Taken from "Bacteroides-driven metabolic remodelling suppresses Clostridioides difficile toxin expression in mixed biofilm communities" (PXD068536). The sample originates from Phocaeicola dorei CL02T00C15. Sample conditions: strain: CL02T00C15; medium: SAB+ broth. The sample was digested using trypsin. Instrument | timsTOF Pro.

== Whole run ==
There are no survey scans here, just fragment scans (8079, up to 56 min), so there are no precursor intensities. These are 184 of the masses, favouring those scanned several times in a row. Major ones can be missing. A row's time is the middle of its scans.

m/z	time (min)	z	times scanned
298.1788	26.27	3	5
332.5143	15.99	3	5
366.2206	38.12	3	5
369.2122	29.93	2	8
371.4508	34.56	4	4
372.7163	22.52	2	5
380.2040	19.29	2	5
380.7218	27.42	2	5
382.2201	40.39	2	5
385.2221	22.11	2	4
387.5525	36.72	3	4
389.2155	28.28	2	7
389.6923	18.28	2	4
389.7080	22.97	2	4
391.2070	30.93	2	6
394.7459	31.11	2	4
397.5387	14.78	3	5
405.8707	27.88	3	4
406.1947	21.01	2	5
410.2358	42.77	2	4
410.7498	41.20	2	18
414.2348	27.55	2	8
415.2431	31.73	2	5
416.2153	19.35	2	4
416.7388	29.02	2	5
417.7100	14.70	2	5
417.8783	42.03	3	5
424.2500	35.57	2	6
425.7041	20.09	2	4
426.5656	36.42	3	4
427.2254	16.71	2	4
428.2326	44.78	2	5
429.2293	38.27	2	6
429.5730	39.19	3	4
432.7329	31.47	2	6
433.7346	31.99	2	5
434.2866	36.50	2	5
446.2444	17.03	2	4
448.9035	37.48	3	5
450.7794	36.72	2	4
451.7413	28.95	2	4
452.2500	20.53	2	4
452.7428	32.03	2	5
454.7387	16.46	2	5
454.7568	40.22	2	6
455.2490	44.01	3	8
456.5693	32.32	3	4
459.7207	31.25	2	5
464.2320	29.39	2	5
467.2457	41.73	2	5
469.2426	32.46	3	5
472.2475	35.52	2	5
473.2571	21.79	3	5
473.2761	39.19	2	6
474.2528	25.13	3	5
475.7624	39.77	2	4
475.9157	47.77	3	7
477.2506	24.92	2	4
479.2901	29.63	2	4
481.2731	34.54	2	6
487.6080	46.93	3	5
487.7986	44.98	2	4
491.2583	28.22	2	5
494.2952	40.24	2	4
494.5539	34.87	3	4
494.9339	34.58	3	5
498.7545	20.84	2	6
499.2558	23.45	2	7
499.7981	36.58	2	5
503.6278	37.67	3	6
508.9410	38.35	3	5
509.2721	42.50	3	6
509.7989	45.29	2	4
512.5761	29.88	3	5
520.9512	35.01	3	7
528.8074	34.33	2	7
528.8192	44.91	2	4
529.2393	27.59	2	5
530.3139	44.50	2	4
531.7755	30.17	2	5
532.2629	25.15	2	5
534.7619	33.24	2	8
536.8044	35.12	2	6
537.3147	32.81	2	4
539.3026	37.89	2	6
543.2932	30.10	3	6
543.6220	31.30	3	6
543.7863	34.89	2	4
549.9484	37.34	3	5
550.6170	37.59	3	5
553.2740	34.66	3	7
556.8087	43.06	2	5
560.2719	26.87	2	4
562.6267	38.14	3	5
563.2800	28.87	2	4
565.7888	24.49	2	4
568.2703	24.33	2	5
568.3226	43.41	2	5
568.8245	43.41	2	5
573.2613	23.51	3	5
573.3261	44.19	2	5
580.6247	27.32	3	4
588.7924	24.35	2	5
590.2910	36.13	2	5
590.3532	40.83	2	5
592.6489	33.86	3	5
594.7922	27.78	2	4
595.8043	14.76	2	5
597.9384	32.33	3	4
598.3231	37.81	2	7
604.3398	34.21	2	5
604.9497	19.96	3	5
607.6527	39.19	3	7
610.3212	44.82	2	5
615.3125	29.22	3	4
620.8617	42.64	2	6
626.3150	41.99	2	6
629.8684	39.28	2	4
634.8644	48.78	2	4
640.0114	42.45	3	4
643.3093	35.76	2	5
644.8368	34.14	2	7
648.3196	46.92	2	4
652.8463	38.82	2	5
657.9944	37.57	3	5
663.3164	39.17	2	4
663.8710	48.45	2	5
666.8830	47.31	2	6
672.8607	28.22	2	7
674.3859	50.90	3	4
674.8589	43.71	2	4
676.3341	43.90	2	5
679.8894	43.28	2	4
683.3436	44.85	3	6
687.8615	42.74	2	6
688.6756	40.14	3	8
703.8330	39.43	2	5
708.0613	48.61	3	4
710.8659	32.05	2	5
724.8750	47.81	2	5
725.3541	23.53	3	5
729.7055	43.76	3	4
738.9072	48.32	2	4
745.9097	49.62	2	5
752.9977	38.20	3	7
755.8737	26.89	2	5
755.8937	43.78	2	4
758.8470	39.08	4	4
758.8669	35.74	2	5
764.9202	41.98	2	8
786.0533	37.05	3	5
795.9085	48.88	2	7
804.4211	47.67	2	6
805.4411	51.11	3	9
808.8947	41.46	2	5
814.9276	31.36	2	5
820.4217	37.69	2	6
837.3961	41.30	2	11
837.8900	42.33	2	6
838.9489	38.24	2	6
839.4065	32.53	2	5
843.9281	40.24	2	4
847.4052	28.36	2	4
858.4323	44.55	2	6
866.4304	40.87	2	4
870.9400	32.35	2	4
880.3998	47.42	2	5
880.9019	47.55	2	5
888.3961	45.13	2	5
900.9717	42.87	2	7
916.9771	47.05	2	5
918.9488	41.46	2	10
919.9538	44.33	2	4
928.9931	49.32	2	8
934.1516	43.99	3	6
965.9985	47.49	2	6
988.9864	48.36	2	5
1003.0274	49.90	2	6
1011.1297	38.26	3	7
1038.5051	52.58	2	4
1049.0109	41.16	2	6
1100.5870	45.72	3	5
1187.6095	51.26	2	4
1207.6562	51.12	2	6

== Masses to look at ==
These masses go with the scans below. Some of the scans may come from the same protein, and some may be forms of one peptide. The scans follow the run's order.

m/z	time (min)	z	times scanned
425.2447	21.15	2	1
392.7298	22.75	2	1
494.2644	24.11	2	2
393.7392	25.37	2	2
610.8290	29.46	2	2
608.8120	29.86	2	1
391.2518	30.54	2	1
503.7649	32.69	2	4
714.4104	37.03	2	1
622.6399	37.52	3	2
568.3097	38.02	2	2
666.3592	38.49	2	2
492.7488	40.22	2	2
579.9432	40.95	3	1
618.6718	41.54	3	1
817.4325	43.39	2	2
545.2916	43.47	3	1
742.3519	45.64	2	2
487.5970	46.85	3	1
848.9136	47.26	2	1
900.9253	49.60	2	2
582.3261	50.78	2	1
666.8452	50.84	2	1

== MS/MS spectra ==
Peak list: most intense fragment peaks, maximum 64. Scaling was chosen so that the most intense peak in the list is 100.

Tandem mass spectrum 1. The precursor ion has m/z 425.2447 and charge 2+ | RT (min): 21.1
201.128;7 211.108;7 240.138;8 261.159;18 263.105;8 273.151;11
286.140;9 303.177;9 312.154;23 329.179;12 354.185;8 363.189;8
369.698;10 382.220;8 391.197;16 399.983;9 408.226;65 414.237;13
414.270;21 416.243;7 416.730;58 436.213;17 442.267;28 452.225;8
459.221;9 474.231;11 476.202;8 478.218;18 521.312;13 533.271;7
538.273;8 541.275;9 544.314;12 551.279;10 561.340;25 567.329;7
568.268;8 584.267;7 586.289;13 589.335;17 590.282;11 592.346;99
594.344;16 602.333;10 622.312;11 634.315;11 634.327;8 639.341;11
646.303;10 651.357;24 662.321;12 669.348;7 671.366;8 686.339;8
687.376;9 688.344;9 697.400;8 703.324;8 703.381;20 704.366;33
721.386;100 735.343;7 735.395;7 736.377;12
ID: KEAIFNK (high)
Matched peaks: 261.16 (y2), 408.23 (y3), 521.31 (y4), 592.35 (y5), 721.39 (y6), 329.18 (b3), 442.27 (b4), 589.34 (b5), 703.38 (b6), 391.20 (y3-NH3), 704.37 (y6-NH3), 240.14 (b2-H2O), 312.15 (b3-NH3), 686.34 (b6-NH3), 414.27 (a4), 561.34 (a5), 416.24 (p-H2O²⁺), 416.73 (p-NH3²⁺)

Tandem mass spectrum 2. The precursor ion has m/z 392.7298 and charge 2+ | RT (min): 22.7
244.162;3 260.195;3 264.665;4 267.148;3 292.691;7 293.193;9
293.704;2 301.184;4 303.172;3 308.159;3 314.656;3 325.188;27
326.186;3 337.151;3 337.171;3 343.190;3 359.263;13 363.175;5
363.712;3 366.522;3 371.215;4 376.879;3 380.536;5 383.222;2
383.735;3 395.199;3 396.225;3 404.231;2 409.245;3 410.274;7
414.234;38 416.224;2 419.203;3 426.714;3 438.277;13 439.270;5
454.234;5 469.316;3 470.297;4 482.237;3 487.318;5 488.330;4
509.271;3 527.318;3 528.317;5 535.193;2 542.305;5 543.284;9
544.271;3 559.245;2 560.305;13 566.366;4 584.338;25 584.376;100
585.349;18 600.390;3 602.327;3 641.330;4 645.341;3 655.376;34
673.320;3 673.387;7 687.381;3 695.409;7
ID: AEPQVIK (fairly high)
Matched peaks: 260.20 (y2), 359.26 (y3), 487.32 (y4), 244.16 (y4²⁺), 584.38 (y5), 292.69 (y5²⁺), 470.30 (y4-NH3), 695.41 (y6-H2O)

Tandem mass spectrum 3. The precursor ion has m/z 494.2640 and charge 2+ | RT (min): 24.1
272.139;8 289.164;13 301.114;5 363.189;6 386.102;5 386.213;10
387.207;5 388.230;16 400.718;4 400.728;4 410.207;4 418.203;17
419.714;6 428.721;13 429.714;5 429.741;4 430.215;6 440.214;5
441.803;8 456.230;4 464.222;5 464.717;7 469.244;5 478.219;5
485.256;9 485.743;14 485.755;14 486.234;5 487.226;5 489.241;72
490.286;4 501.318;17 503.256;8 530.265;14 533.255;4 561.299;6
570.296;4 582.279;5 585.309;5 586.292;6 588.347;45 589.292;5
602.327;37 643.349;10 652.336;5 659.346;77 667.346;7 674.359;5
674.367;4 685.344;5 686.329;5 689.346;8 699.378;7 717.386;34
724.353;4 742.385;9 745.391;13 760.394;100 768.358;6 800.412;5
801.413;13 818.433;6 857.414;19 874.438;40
ID: LNTGLAENR (high)
Matched peaks: 289.16 (y2), 418.20 (y3), 489.24 (y4), 602.33 (y5), 659.35 (y6), 760.39 (y7), 874.44 (y8), 272.14 (y2-NH3), 742.39 (y7-H2O), 857.41 (y8-NH3), 428.72 (y8-H2O²⁺), 485.26 (p-H2O²⁺), 485.76 (p-NH3²⁺)

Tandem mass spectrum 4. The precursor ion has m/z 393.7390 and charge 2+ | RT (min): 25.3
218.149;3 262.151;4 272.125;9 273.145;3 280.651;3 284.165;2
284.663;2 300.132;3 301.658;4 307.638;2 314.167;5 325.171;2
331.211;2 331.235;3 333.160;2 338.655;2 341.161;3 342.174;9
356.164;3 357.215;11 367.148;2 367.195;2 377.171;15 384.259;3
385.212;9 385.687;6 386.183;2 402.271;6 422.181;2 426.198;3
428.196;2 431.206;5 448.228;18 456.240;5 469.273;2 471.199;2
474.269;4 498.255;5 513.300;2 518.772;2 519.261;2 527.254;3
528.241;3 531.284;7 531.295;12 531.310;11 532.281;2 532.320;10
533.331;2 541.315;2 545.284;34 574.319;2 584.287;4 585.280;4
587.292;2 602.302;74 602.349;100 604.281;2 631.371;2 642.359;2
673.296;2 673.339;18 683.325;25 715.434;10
ID: AIAEAIAK (high)
Matched peaks: 218.15 (y2), 331.24 (y3), 402.27 (y4), 531.31 (y5), 602.35 (y6), 715.43 (y7), 385.21 (b4), 456.24 (b5), 384.26 (y4-H2O), 513.30 (y5-H2O), 367.20 (b4-H2O), 357.22 (a4), 272.13 (AEA internal)

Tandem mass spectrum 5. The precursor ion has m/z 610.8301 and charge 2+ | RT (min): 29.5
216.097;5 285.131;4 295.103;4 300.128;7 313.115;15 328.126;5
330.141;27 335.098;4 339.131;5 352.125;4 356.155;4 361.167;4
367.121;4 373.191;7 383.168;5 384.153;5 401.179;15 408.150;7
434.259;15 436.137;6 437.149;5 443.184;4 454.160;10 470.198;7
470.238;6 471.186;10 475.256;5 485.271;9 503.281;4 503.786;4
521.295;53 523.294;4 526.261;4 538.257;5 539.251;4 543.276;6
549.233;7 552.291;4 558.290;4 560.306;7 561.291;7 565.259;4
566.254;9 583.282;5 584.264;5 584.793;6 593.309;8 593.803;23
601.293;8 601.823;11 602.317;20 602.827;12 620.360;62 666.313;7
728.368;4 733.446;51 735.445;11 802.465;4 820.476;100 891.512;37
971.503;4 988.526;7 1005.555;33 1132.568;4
ID: TNNASLVSSSIK (high)
Matched peaks: 434.26 (y4), 521.30 (y5), 620.36 (y6), 733.45 (y7), 820.48 (y8), 891.51 (y9), 1005.56 (y10), 503.28 (y10²⁺), 560.31 (y11²⁺), 216.10 (b2), 330.14 (b3), 401.18 (b4), 601.29 (b6), 802.47 (y8-H2O), 988.53 (y10-NH3), 313.12 (b3-NH3), 383.17 (b4-H2O), 384.15 (b4-NH3), 470.20 (b5-H2O), 471.19 (b5-NH3), 583.28 (b6-H2O), 584.26 (b6-NH3), 601.82 (p-H2O²⁺), 602.32 (p-NH3²⁺), 300.13 (NNA internal), 503.79 (y10²⁺ iso1)

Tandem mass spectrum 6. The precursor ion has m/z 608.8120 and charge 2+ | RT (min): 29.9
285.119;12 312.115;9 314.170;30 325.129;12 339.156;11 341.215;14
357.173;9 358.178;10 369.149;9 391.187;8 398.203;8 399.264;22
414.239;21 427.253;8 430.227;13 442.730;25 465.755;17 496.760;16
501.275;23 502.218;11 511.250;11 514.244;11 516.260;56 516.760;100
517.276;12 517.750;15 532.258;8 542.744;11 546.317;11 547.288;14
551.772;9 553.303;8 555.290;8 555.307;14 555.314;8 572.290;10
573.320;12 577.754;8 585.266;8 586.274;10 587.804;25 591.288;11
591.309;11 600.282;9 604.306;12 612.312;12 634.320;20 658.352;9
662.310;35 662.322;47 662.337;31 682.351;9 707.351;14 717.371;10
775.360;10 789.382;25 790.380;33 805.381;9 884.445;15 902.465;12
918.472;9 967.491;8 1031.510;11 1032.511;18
ID: LAEIQDN[Deamidated]SIGR (fairly high)
Matched peaks: 547.29 (y5), 662.31 (y6), 790.38 (y7), 1032.51 (y9), 516.76 (y9²⁺), 314.17 (b3), 427.25 (b4), 555.31 (b5), 414.24 (y4-H2O), 967.49 (b9-H2O), 399.26 (a4)

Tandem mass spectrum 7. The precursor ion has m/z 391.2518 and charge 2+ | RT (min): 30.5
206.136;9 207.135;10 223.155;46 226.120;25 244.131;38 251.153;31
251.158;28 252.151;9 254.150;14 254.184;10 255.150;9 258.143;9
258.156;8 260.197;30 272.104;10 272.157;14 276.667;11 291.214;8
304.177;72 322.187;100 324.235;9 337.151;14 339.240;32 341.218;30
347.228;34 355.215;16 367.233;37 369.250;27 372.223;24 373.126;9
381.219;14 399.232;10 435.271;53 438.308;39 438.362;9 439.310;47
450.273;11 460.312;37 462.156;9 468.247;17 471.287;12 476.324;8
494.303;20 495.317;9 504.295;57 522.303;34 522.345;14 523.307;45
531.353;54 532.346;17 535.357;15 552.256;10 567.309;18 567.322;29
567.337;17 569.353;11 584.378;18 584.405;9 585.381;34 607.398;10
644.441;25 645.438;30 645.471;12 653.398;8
ID: HLAISLK (fairly high)
Matched peaks: 260.20 (y2), 347.23 (y3), 460.31 (y4), 531.35 (y5), 644.44 (y6), 251.15 (b2), 322.19 (b3), 435.27 (b4), 522.30 (b5), 304.18 (b3-H2O), 504.30 (b5-H2O), 223.16 (a2)

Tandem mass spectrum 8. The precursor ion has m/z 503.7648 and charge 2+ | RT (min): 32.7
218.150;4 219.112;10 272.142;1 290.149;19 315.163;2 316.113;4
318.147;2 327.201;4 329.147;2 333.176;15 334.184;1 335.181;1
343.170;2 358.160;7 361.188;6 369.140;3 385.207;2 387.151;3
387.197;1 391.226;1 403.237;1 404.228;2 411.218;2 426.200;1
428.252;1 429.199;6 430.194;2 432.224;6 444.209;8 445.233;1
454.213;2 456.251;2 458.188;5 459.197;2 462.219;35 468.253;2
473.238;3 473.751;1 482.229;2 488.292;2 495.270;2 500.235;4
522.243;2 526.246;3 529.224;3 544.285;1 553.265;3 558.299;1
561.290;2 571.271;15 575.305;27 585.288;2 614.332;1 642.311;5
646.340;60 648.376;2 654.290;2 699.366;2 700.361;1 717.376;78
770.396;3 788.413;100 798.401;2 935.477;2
ID: AFAAAIEDAK (high)
Matched peaks: 218.15 (y2), 333.18 (y3), 462.22 (y4), 575.31 (y5), 646.34 (y6), 717.38 (y7), 788.41 (y8), 935.48 (y9), 219.11 (b2), 290.15 (b3), 361.19 (b4), 432.22 (b5), 315.16 (y3-H2O), 444.21 (y4-H2O), 699.37 (y7-H2O), 770.40 (y8-H2O), 272.14 (b3-H2O), 404.23 (a5), 316.11 (EDA internal), 327.20 (AAAI internal), 358.16 (IED internal), 385.21 (AAIE internal), 429.20 (AIED internal)

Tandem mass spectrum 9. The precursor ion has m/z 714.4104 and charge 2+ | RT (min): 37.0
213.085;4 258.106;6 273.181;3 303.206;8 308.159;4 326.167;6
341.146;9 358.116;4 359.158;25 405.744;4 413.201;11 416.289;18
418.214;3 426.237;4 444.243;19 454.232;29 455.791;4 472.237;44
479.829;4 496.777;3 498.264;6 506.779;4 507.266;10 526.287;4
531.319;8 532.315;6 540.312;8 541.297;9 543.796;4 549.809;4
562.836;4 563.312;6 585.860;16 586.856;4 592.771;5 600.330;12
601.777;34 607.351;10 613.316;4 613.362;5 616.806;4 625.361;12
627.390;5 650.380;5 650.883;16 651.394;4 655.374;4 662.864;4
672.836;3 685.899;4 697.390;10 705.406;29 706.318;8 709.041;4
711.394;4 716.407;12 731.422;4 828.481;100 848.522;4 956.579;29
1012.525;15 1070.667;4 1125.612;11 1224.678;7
ID: GAETLKPSIDLVGK (high)
Matched peaks: 303.21 (y3), 416.29 (y4), 531.32 (y5), 731.42 (y7), 828.48 (y8), 956.58 (y9), 585.86 (y11²⁺), 650.38 (y12²⁺), 685.90 (y13²⁺), 258.11 (b3), 359.16 (b4), 472.24 (b5), 600.33 (b6), 697.39 (b7), 1012.53 (b10), 506.78 (b10²⁺), 1125.61 (b11), 563.31 (b11²⁺), 1224.68 (b12), 405.74 (y8-H2O²⁺), 341.15 (b4-H2O), 454.23 (b5-H2O), 498.26 (b10-NH3²⁺), 444.24 (a5), 705.41 (p-H2O²⁺), 413.20 (PSID internal), 526.29 (PSIDL internal), 625.36 (PSIDLV internal)

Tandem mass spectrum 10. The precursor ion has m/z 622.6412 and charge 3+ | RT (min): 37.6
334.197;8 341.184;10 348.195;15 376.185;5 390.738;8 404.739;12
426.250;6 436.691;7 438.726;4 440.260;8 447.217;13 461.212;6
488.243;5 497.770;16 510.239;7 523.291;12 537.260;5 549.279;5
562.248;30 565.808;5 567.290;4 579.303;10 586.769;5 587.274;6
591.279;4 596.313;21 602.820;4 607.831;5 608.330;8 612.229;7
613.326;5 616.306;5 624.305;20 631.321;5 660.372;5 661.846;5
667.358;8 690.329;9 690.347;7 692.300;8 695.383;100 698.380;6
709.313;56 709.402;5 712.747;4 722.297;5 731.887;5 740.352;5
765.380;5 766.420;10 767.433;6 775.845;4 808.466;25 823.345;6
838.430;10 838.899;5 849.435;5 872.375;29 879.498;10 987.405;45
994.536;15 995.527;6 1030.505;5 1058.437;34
ID: KHASTAVIADYFDADNK (high)
Matched peaks: 376.19 (y3), 447.22 (y4), 562.25 (y5), 709.31 (y6), 872.38 (y7), 436.69 (y7²⁺), 987.41 (y8), 1058.44 (y9), 596.31 (b6), 695.38 (b7), 348.20 (b7²⁺), 808.47 (b8), 404.74 (b8²⁺), 879.50 (b9), 440.26 (b9²⁺), 994.54 (b10), 497.77 (b10²⁺), 579.30 (b11²⁺), 692.30 (y6-NH3)

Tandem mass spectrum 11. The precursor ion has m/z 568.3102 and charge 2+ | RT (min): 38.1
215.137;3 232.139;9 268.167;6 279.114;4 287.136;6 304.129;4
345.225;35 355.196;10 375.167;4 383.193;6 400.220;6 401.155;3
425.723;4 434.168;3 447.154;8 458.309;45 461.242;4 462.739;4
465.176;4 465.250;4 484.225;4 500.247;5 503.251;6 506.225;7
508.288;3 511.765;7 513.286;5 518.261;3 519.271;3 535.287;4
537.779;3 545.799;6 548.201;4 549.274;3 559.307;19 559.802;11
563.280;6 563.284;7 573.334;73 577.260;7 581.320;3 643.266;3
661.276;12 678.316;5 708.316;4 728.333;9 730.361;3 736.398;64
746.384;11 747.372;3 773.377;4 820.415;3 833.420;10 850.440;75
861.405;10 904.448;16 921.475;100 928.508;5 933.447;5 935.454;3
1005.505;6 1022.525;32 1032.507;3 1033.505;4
ID: LTANYDIIGR (high)
Matched peaks: 232.14 (y2), 345.23 (y3), 458.31 (y4), 573.33 (y5), 736.40 (y6), 850.44 (y7), 425.72 (y7²⁺), 921.48 (y8), 461.24 (y8²⁺), 1022.53 (y9), 511.77 (y9²⁺), 215.14 (b2), 400.22 (b4), 563.28 (b5), 678.32 (b6), 833.42 (y7-NH3), 904.45 (y8-NH3), 1005.51 (y9-NH3), 503.25 (y9-NH3²⁺), 268.17 (b3-H2O), 383.19 (b4-NH3), 661.28 (b6-NH3), 773.38 (b7-H2O), 535.29 (a5), 559.31 (p-H2O²⁺), 559.80 (p-NH3²⁺), 287.14 (TAN internal), 506.23 (NYDI internal)

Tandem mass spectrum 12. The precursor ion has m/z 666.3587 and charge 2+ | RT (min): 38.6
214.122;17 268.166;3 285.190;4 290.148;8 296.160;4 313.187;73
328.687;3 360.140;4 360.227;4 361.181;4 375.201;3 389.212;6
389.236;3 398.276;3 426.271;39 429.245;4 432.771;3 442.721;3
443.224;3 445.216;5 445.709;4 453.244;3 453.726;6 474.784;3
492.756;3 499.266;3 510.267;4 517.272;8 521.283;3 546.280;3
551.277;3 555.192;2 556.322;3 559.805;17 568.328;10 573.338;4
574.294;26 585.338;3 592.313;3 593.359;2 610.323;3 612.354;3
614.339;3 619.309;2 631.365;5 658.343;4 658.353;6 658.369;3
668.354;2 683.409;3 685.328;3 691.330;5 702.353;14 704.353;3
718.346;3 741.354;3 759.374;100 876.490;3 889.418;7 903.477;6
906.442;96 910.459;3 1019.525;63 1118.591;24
ID: unknown

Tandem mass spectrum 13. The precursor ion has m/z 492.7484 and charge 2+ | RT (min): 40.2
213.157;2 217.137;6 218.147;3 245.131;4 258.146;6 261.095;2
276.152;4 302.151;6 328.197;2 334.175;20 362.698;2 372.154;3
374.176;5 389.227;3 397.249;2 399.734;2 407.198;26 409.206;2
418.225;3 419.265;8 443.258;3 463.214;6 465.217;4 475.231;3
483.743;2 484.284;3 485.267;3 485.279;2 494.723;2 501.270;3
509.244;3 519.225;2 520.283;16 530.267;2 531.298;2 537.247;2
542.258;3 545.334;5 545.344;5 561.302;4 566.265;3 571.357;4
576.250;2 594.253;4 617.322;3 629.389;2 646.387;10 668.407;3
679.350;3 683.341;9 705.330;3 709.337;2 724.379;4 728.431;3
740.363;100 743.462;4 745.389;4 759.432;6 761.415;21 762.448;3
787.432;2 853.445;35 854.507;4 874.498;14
ID: MLGYLMEK (high)
Matched peaks: 276.15 (y2), 407.20 (y3), 520.28 (y4), 683.34 (y5), 740.36 (y6), 853.45 (y7), 245.13 (b2), 302.15 (b3), 465.22 (b4), 709.34 (b6), 258.15 (y2-H2O), 418.23 (y7-H2O²⁺), 217.14 (a2), 483.74 (p-H2O²⁺), 334.18 (LGY internal), 374.18 (LME internal)

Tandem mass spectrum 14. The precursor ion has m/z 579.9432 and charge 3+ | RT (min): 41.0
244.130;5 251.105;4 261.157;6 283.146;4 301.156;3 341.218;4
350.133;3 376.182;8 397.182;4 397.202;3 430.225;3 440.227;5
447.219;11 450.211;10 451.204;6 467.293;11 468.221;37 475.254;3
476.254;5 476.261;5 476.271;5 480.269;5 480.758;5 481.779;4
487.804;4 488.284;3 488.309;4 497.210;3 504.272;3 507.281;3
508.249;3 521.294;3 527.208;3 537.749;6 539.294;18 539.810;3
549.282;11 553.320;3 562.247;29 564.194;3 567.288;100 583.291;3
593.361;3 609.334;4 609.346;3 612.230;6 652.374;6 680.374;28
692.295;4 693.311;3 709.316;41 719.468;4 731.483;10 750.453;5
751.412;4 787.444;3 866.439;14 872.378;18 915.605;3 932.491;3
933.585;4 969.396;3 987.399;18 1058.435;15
Against scan 10, this peptide measures about 128.09 Da lighter. The peaks in common include scan 10's y3, y4, y5, y6, y7, y8 and y9. Shifted by that mass: that scan's b6 to 468.22 (b5 here), b7 to 567.29 (b6 here), b8 to 680.37 (b7 here), b9 to 751.41 (b8 here), b10 to 866.44 (b9 here).
ID: HASTAVIADYFDADNK (high)
Matched peaks: 261.16 (y2), 376.18 (y3), 447.22 (y4), 562.25 (y5), 709.32 (y6), 872.38 (y7), 987.40 (y8), 1058.44 (y9), 397.18 (b4), 468.22 (b5), 567.29 (b6), 680.37 (b7), 751.41 (b8), 866.44 (b9), 244.13 (y2-NH3), 692.30 (y6-NH3), 969.40 (y8-H2O), 450.21 (b5-H2O), 549.28 (b6-H2O), 440.23 (a5), 539.29 (a6), 652.37 (a7), 350.13 (ADY internal)

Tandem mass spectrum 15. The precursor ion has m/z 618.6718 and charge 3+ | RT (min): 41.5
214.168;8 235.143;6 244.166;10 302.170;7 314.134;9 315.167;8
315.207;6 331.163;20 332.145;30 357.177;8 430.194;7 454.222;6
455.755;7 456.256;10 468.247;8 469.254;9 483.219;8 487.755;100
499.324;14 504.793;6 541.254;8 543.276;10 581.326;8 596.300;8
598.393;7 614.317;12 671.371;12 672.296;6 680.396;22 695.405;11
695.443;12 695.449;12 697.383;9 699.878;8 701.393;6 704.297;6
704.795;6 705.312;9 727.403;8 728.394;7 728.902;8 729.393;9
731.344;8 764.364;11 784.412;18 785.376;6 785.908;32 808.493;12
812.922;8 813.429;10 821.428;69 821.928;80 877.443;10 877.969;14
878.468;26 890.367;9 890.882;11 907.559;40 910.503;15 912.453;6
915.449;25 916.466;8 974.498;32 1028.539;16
ID: VLADGGSLIIMSHMGKPK (high)
Matched peaks: 244.17 (y2), 697.38 (y6), 784.41 (y7), 915.45 (y8), 1028.54 (y9), 671.37 (y12²⁺), 699.88 (y13²⁺), 728.39 (y14²⁺), 785.91 (y15²⁺), 821.43 (y16²⁺), 877.97 (y17²⁺), 812.92 (y16-NH3²⁺), 315.17 (GGSL internal), 357.18 (LADG internal), 454.22 (HMGK internal), 728.90 (y14²⁺ iso1), 813.43 (y16-NH3²⁺ iso1), 821.93 (y16²⁺ iso1), 878.47 (y17²⁺ iso1)

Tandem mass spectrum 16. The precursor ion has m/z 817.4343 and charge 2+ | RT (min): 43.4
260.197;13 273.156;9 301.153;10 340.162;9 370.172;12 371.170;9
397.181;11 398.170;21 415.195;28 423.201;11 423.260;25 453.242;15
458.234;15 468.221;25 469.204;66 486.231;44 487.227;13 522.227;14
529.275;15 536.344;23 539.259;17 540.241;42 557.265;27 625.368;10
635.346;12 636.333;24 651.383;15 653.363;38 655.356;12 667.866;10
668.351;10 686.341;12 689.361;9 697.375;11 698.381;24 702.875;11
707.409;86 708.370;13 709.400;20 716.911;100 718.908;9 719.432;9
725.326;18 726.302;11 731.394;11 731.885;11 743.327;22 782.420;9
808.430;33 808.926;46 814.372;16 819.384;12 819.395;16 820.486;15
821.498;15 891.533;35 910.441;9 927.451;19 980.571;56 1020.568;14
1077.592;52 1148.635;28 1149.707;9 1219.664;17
ID: ATGANAAGEALGNLYIK (high)
Matched peaks: 260.20 (y2), 423.26 (y3), 536.34 (y4), 707.41 (y6), 820.49 (y7), 891.53 (y8), 1020.57 (y9), 1077.59 (y10), 1148.64 (y11), 1219.66 (y12), 702.88 (y14²⁺), 731.39 (y15²⁺), 301.15 (b4), 415.20 (b5), 486.23 (b6), 557.27 (b7), 743.33 (b9), 814.37 (b10), 927.45 (b11), 397.18 (b5-H2O), 398.17 (b5-NH3), 468.22 (b6-H2O), 469.20 (b6-NH3), 539.26 (b7-H2O), 540.24 (b7-NH3), 725.33 (b9-H2O), 726.30 (b9-NH3), 910.44 (b11-NH3), 273.16 (a4), 458.23 (a6), 529.28 (a7), 808.43 (p-H2O²⁺), 808.93 (p-NH3²⁺)

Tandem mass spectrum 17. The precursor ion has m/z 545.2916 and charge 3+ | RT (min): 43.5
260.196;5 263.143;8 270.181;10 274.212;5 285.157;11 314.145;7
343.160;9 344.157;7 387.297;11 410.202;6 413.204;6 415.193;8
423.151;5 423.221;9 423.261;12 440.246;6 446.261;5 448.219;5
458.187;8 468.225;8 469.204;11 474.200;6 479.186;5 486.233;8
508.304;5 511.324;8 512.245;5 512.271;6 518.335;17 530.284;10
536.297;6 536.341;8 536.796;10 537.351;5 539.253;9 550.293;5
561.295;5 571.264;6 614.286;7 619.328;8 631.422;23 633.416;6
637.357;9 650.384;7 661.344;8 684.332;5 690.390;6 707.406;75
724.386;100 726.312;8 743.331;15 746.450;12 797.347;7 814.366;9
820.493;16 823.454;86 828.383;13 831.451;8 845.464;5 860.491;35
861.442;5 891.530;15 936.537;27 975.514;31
The same neutral mass as scan 16, at another charge and at about the same time. Recurring here: that scan's b9, b10, y2, y3, y4, y6, y7 and y8.
ID: ATGANAAGEALGNLYIK (high)
Matched peaks: 260.20 (y2), 423.26 (y3), 536.34 (y4), 650.38 (y5), 707.41 (y6), 820.49 (y7), 891.53 (y8), 446.26 (y8²⁺), 415.19 (b5), 486.23 (b6), 614.29 (b8), 743.33 (b9), 814.37 (b10), 518.34 (y4-H2O), 468.23 (b6-H2O), 469.20 (b6-NH3), 539.25 (b7-H2O), 726.31 (b9-NH3), 797.35 (b10-NH3), 285.16 (LGN internal), 314.15 (GANA internal), 344.16 (TGAN internal), 448.22 (GNLY internal)

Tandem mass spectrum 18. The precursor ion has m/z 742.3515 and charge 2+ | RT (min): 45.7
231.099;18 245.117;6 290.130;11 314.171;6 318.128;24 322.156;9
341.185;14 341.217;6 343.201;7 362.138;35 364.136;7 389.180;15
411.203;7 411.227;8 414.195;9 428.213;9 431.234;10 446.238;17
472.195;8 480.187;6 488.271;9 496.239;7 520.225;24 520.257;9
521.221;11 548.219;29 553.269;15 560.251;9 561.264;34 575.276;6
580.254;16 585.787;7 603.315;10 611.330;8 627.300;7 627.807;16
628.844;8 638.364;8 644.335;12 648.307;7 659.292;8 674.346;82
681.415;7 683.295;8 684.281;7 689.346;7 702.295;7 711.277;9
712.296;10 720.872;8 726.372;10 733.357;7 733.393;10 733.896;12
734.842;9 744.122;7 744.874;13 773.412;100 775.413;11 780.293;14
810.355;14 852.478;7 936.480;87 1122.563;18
ID: TEMWYVIDNAGGK (high)
Matched peaks: 446.24 (y5), 561.26 (y6), 674.35 (y7), 773.41 (y8), 936.48 (y9), 1122.56 (y10), 627.30 (y11²⁺), 231.10 (b2), 362.14 (b3), 548.22 (b4), 711.28 (b5), 810.36 (b6), 553.27 (y10-NH3²⁺), 520.23 (a4), 318.13 (MW internal)

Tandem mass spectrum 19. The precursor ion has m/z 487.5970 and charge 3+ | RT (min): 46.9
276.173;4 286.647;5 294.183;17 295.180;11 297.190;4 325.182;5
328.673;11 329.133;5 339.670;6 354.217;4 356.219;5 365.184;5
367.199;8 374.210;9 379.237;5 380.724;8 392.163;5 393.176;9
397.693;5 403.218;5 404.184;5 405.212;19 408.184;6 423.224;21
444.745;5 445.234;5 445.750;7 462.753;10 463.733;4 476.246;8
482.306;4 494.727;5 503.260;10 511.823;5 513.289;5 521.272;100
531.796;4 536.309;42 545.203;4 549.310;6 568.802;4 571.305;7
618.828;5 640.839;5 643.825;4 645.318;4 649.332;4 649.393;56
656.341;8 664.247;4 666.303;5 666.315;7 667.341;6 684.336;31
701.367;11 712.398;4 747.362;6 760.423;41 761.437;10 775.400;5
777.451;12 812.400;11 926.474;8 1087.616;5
ID: KSTGFYQLIEFK (high)
Matched peaks: 294.18 (y2), 423.22 (y3), 536.31 (y4), 649.39 (y5), 777.45 (y6), 521.27 (b5), 684.34 (b6), 812.40 (b7), 276.17 (y2-H2O), 405.21 (y3-H2O), 760.42 (y6-NH3), 503.26 (b5-H2O), 397.69 (b7-H2O²⁺), 649.33 (b11-NH3²⁺), 656.34 (a6), 356.22 (LIE internal), 393.18 (STGF internal)

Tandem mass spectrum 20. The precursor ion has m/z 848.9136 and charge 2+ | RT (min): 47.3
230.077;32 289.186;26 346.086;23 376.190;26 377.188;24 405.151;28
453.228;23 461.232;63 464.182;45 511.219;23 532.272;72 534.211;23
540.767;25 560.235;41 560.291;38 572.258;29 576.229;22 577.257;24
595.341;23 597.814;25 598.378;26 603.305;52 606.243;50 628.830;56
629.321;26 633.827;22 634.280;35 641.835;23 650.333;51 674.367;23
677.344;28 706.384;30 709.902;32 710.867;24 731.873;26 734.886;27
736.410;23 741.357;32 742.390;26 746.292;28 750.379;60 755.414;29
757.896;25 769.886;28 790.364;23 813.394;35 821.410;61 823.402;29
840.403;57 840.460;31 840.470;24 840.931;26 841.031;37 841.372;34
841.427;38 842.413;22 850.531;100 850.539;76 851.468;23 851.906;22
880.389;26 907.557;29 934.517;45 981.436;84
ID: AYN[Deamidated]NLGELAFAAGDAAK (medium) or AYNN[Deamidated]LGELAFAAGDAAK (very low)
The doubt is over which residue is modified.
Matched peaks under the best match: 289.19 (y3), 461.23 (y5), 532.27 (y6), 603.31 (y7), 750.38 (y8), 821.41 (y9), 934.52 (y10), 731.87 (y15²⁺), 813.39 (y16²⁺), 464.18 (b4), 577.26 (b5), 634.28 (b6), 560.24 (b5-NH3), 746.29 (b7-NH3), 840.40 (p-NH3²⁺)

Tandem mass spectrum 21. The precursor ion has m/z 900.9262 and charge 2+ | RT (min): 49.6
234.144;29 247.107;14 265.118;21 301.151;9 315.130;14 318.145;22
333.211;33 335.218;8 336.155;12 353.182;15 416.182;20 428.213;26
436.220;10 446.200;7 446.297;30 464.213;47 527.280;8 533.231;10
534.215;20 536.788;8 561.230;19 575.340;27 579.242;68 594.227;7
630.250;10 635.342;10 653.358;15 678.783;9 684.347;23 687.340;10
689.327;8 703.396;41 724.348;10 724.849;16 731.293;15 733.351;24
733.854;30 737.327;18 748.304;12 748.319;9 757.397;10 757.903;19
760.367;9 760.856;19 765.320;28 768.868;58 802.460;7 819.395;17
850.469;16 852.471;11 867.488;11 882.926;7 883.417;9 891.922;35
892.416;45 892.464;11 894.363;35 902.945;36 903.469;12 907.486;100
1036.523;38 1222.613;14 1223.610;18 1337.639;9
ID: YTAQDWEGFQELVSK (high)
Matched peaks: 234.14 (y2), 333.21 (y3), 446.30 (y4), 575.34 (y5), 703.40 (y6), 850.47 (y7), 907.49 (y8), 1036.52 (y9), 1222.61 (y10), 1337.64 (y11), 733.35 (y12²⁺), 768.87 (y13²⁺), 819.40 (y14²⁺), 265.12 (b2), 336.16 (b3), 464.21 (b4), 579.24 (b5), 765.32 (b6), 894.36 (b7), 724.35 (y12-H2O²⁺), 247.11 (b2-H2O), 318.15 (b3-H2O), 446.20 (b4-H2O), 561.23 (b5-H2O), 436.22 (a4), 737.33 (a6), 891.92 (p-H2O²⁺), 892.42 (p-NH3²⁺), 301.15 (TAQ internal), 315.13 (AQD internal), 724.85 (y12-H2O²⁺ iso1), 733.85 (y12²⁺ iso1), 1223.61 (y10 iso1)

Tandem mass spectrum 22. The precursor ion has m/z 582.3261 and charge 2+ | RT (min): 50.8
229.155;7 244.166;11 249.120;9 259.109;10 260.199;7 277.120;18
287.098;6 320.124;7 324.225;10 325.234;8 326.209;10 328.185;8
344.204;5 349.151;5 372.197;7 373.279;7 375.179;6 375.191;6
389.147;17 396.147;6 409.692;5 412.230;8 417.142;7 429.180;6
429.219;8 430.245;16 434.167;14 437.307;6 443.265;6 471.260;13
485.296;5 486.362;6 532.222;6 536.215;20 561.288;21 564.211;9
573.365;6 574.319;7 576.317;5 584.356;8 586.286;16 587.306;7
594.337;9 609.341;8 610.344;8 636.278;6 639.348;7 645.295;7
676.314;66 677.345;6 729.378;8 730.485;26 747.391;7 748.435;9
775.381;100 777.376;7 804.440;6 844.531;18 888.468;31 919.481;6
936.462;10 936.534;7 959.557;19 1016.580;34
ID: FGDNFPLLIK (high)
Matched peaks: 260.20 (y2), 373.28 (y3), 486.36 (y4), 730.49 (y6), 844.53 (y7), 959.56 (y8), 1016.58 (y9), 320.12 (b3), 434.17 (b4), 417.14 (b4-NH3), 564.21 (b5-NH3)
Further peaks fit a co-eluting peptide: EFIVDMWPK [z=2] - 244.17 (y2), 277.12 (b2), 430.25 (y3), 561.29 (y4), 676.31 (y5), 775.38 (y6), 888.47 (y7)

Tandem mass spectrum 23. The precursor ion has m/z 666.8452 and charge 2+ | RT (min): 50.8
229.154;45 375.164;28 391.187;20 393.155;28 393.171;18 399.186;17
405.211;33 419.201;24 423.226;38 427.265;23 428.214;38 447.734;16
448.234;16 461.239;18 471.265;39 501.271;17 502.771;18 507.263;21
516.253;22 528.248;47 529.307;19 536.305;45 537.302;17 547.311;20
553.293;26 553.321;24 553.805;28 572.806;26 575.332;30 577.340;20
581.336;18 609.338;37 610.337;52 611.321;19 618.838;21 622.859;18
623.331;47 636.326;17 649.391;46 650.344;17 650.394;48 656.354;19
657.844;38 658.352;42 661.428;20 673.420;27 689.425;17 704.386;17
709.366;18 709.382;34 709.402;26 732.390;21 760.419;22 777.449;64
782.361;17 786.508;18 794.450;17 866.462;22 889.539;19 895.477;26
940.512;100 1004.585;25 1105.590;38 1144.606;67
Compared with scan 19, the neutral mass is about 128.09 Da lighter. The peaks in common include scan 19's y3, y4, y5 and y6. Shifted by that mass: scan 19's b5 to 393.17 (b4 here).
ID: STGFYQLIEFK (high)
Matched peaks: 423.23 (y3), 536.31 (y4), 649.39 (y5), 777.45 (y6), 940.51 (y7), 1144.61 (y9), 572.81 (y9²⁺), 623.33 (y10²⁺), 393.17 (b4), 405.21 (y3-H2O), 760.42 (y6-NH3), 375.16 (b4-H2O), 657.84 (p-H2O²⁺)

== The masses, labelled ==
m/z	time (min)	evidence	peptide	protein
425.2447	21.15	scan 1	KEAIFNK	Tetratricopeptide repeat protein (A0AA37KDW6)
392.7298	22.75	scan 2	AEPQVIK	rpsF
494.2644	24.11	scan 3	LNTGLAENR	Tetratricopeptide repeat protein (A0AA37KDW6)
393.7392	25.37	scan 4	AIAEAIAK	pgk
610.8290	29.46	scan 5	TNNASLVSSSIK	Tetratricopeptide repeat protein (A0AA37KDW6)
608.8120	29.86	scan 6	LAEIQDN[Deamidated]SIGR	ahpC
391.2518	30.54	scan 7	HLAISLK	Dipeptidyl-peptidase (A0AB35C4M2)
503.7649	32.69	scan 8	AFAAAIEDAK	pgk
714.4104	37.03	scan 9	GAETLKPSIDLVGK	ahpC
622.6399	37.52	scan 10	KHASTAVIADYFDADNK	pgk
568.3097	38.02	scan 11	LTANYDIIGR	Tetratricopeptide repeat protein (A0AA37KDW6)
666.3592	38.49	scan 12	no label	-
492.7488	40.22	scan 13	MLGYLMEK	pgk
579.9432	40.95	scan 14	HASTAVIADYFDADNK	pgk
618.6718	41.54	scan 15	VLADGGSLIIMSHMGKPK	pgk
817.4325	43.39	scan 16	ATGANAAGEALGNLYIK	Tetratricopeptide repeat protein (A0AA37KDW6)
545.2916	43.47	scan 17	ATGANAAGEALGNLYIK	Tetratricopeptide repeat protein (A0AA37KDW6)
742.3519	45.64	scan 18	TEMWYVIDNAGGK	Phosphohexomutase (A0A076J5M4)
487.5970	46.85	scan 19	KSTGFYQLIEFK	rpsF
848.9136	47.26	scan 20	AYN[Deamidated]NLGELAFAAGDAAK (site uncertain)	Tetratricopeptide repeat protein (A0AA37KDW6)
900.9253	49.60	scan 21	YTAQDWEGFQELVSK	Tetratricopeptide repeat protein (A0AA37KDW6)
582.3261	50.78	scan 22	FGDNFPLLIK	Phosphohexomutase (A0A076J5M4)
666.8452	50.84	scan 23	STGFYQLIEFK	rpsF

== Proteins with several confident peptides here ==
- Scans 1, 3, 5, 11, 16, 17, 20 and 21: 7 peptides of Tetratricopeptide repeat protein (CE91St7_09010, A0AA37KDW6). These scans cover residues 233-241, 266-280, 329-338, 372-378, 389-405, 447-463 and 520-531 of its 558 residues.
- Scans 2, 19 and 23: 3 peptides of Small ribosomal subunit protein bS6 (rpsF, A0A076IVA0). These scans cover residues 55-73 of its 114 residues.
- Scans 4, 8, 10, 13, 14 and 15: 6 peptides of Phosphoglycerate kinase (pgk, A0A076J553). These scans cover residues 46-63, 170-194, 323-332 and 354-361 of its 417 residues.
- Scans 6 and 9: 2 peptides of Alkyl hydroperoxide reductase C (ahpC, A0A076IYD0). These scans cover residues 134-144 and 174-187 of its 188 residues.
- Scans 18 and 22: 2 peptides of Phosphohexomutase (CE91St7_19670, A0A076J5M4). These scans cover residues 79-88 and 117-129 of its 323 residues.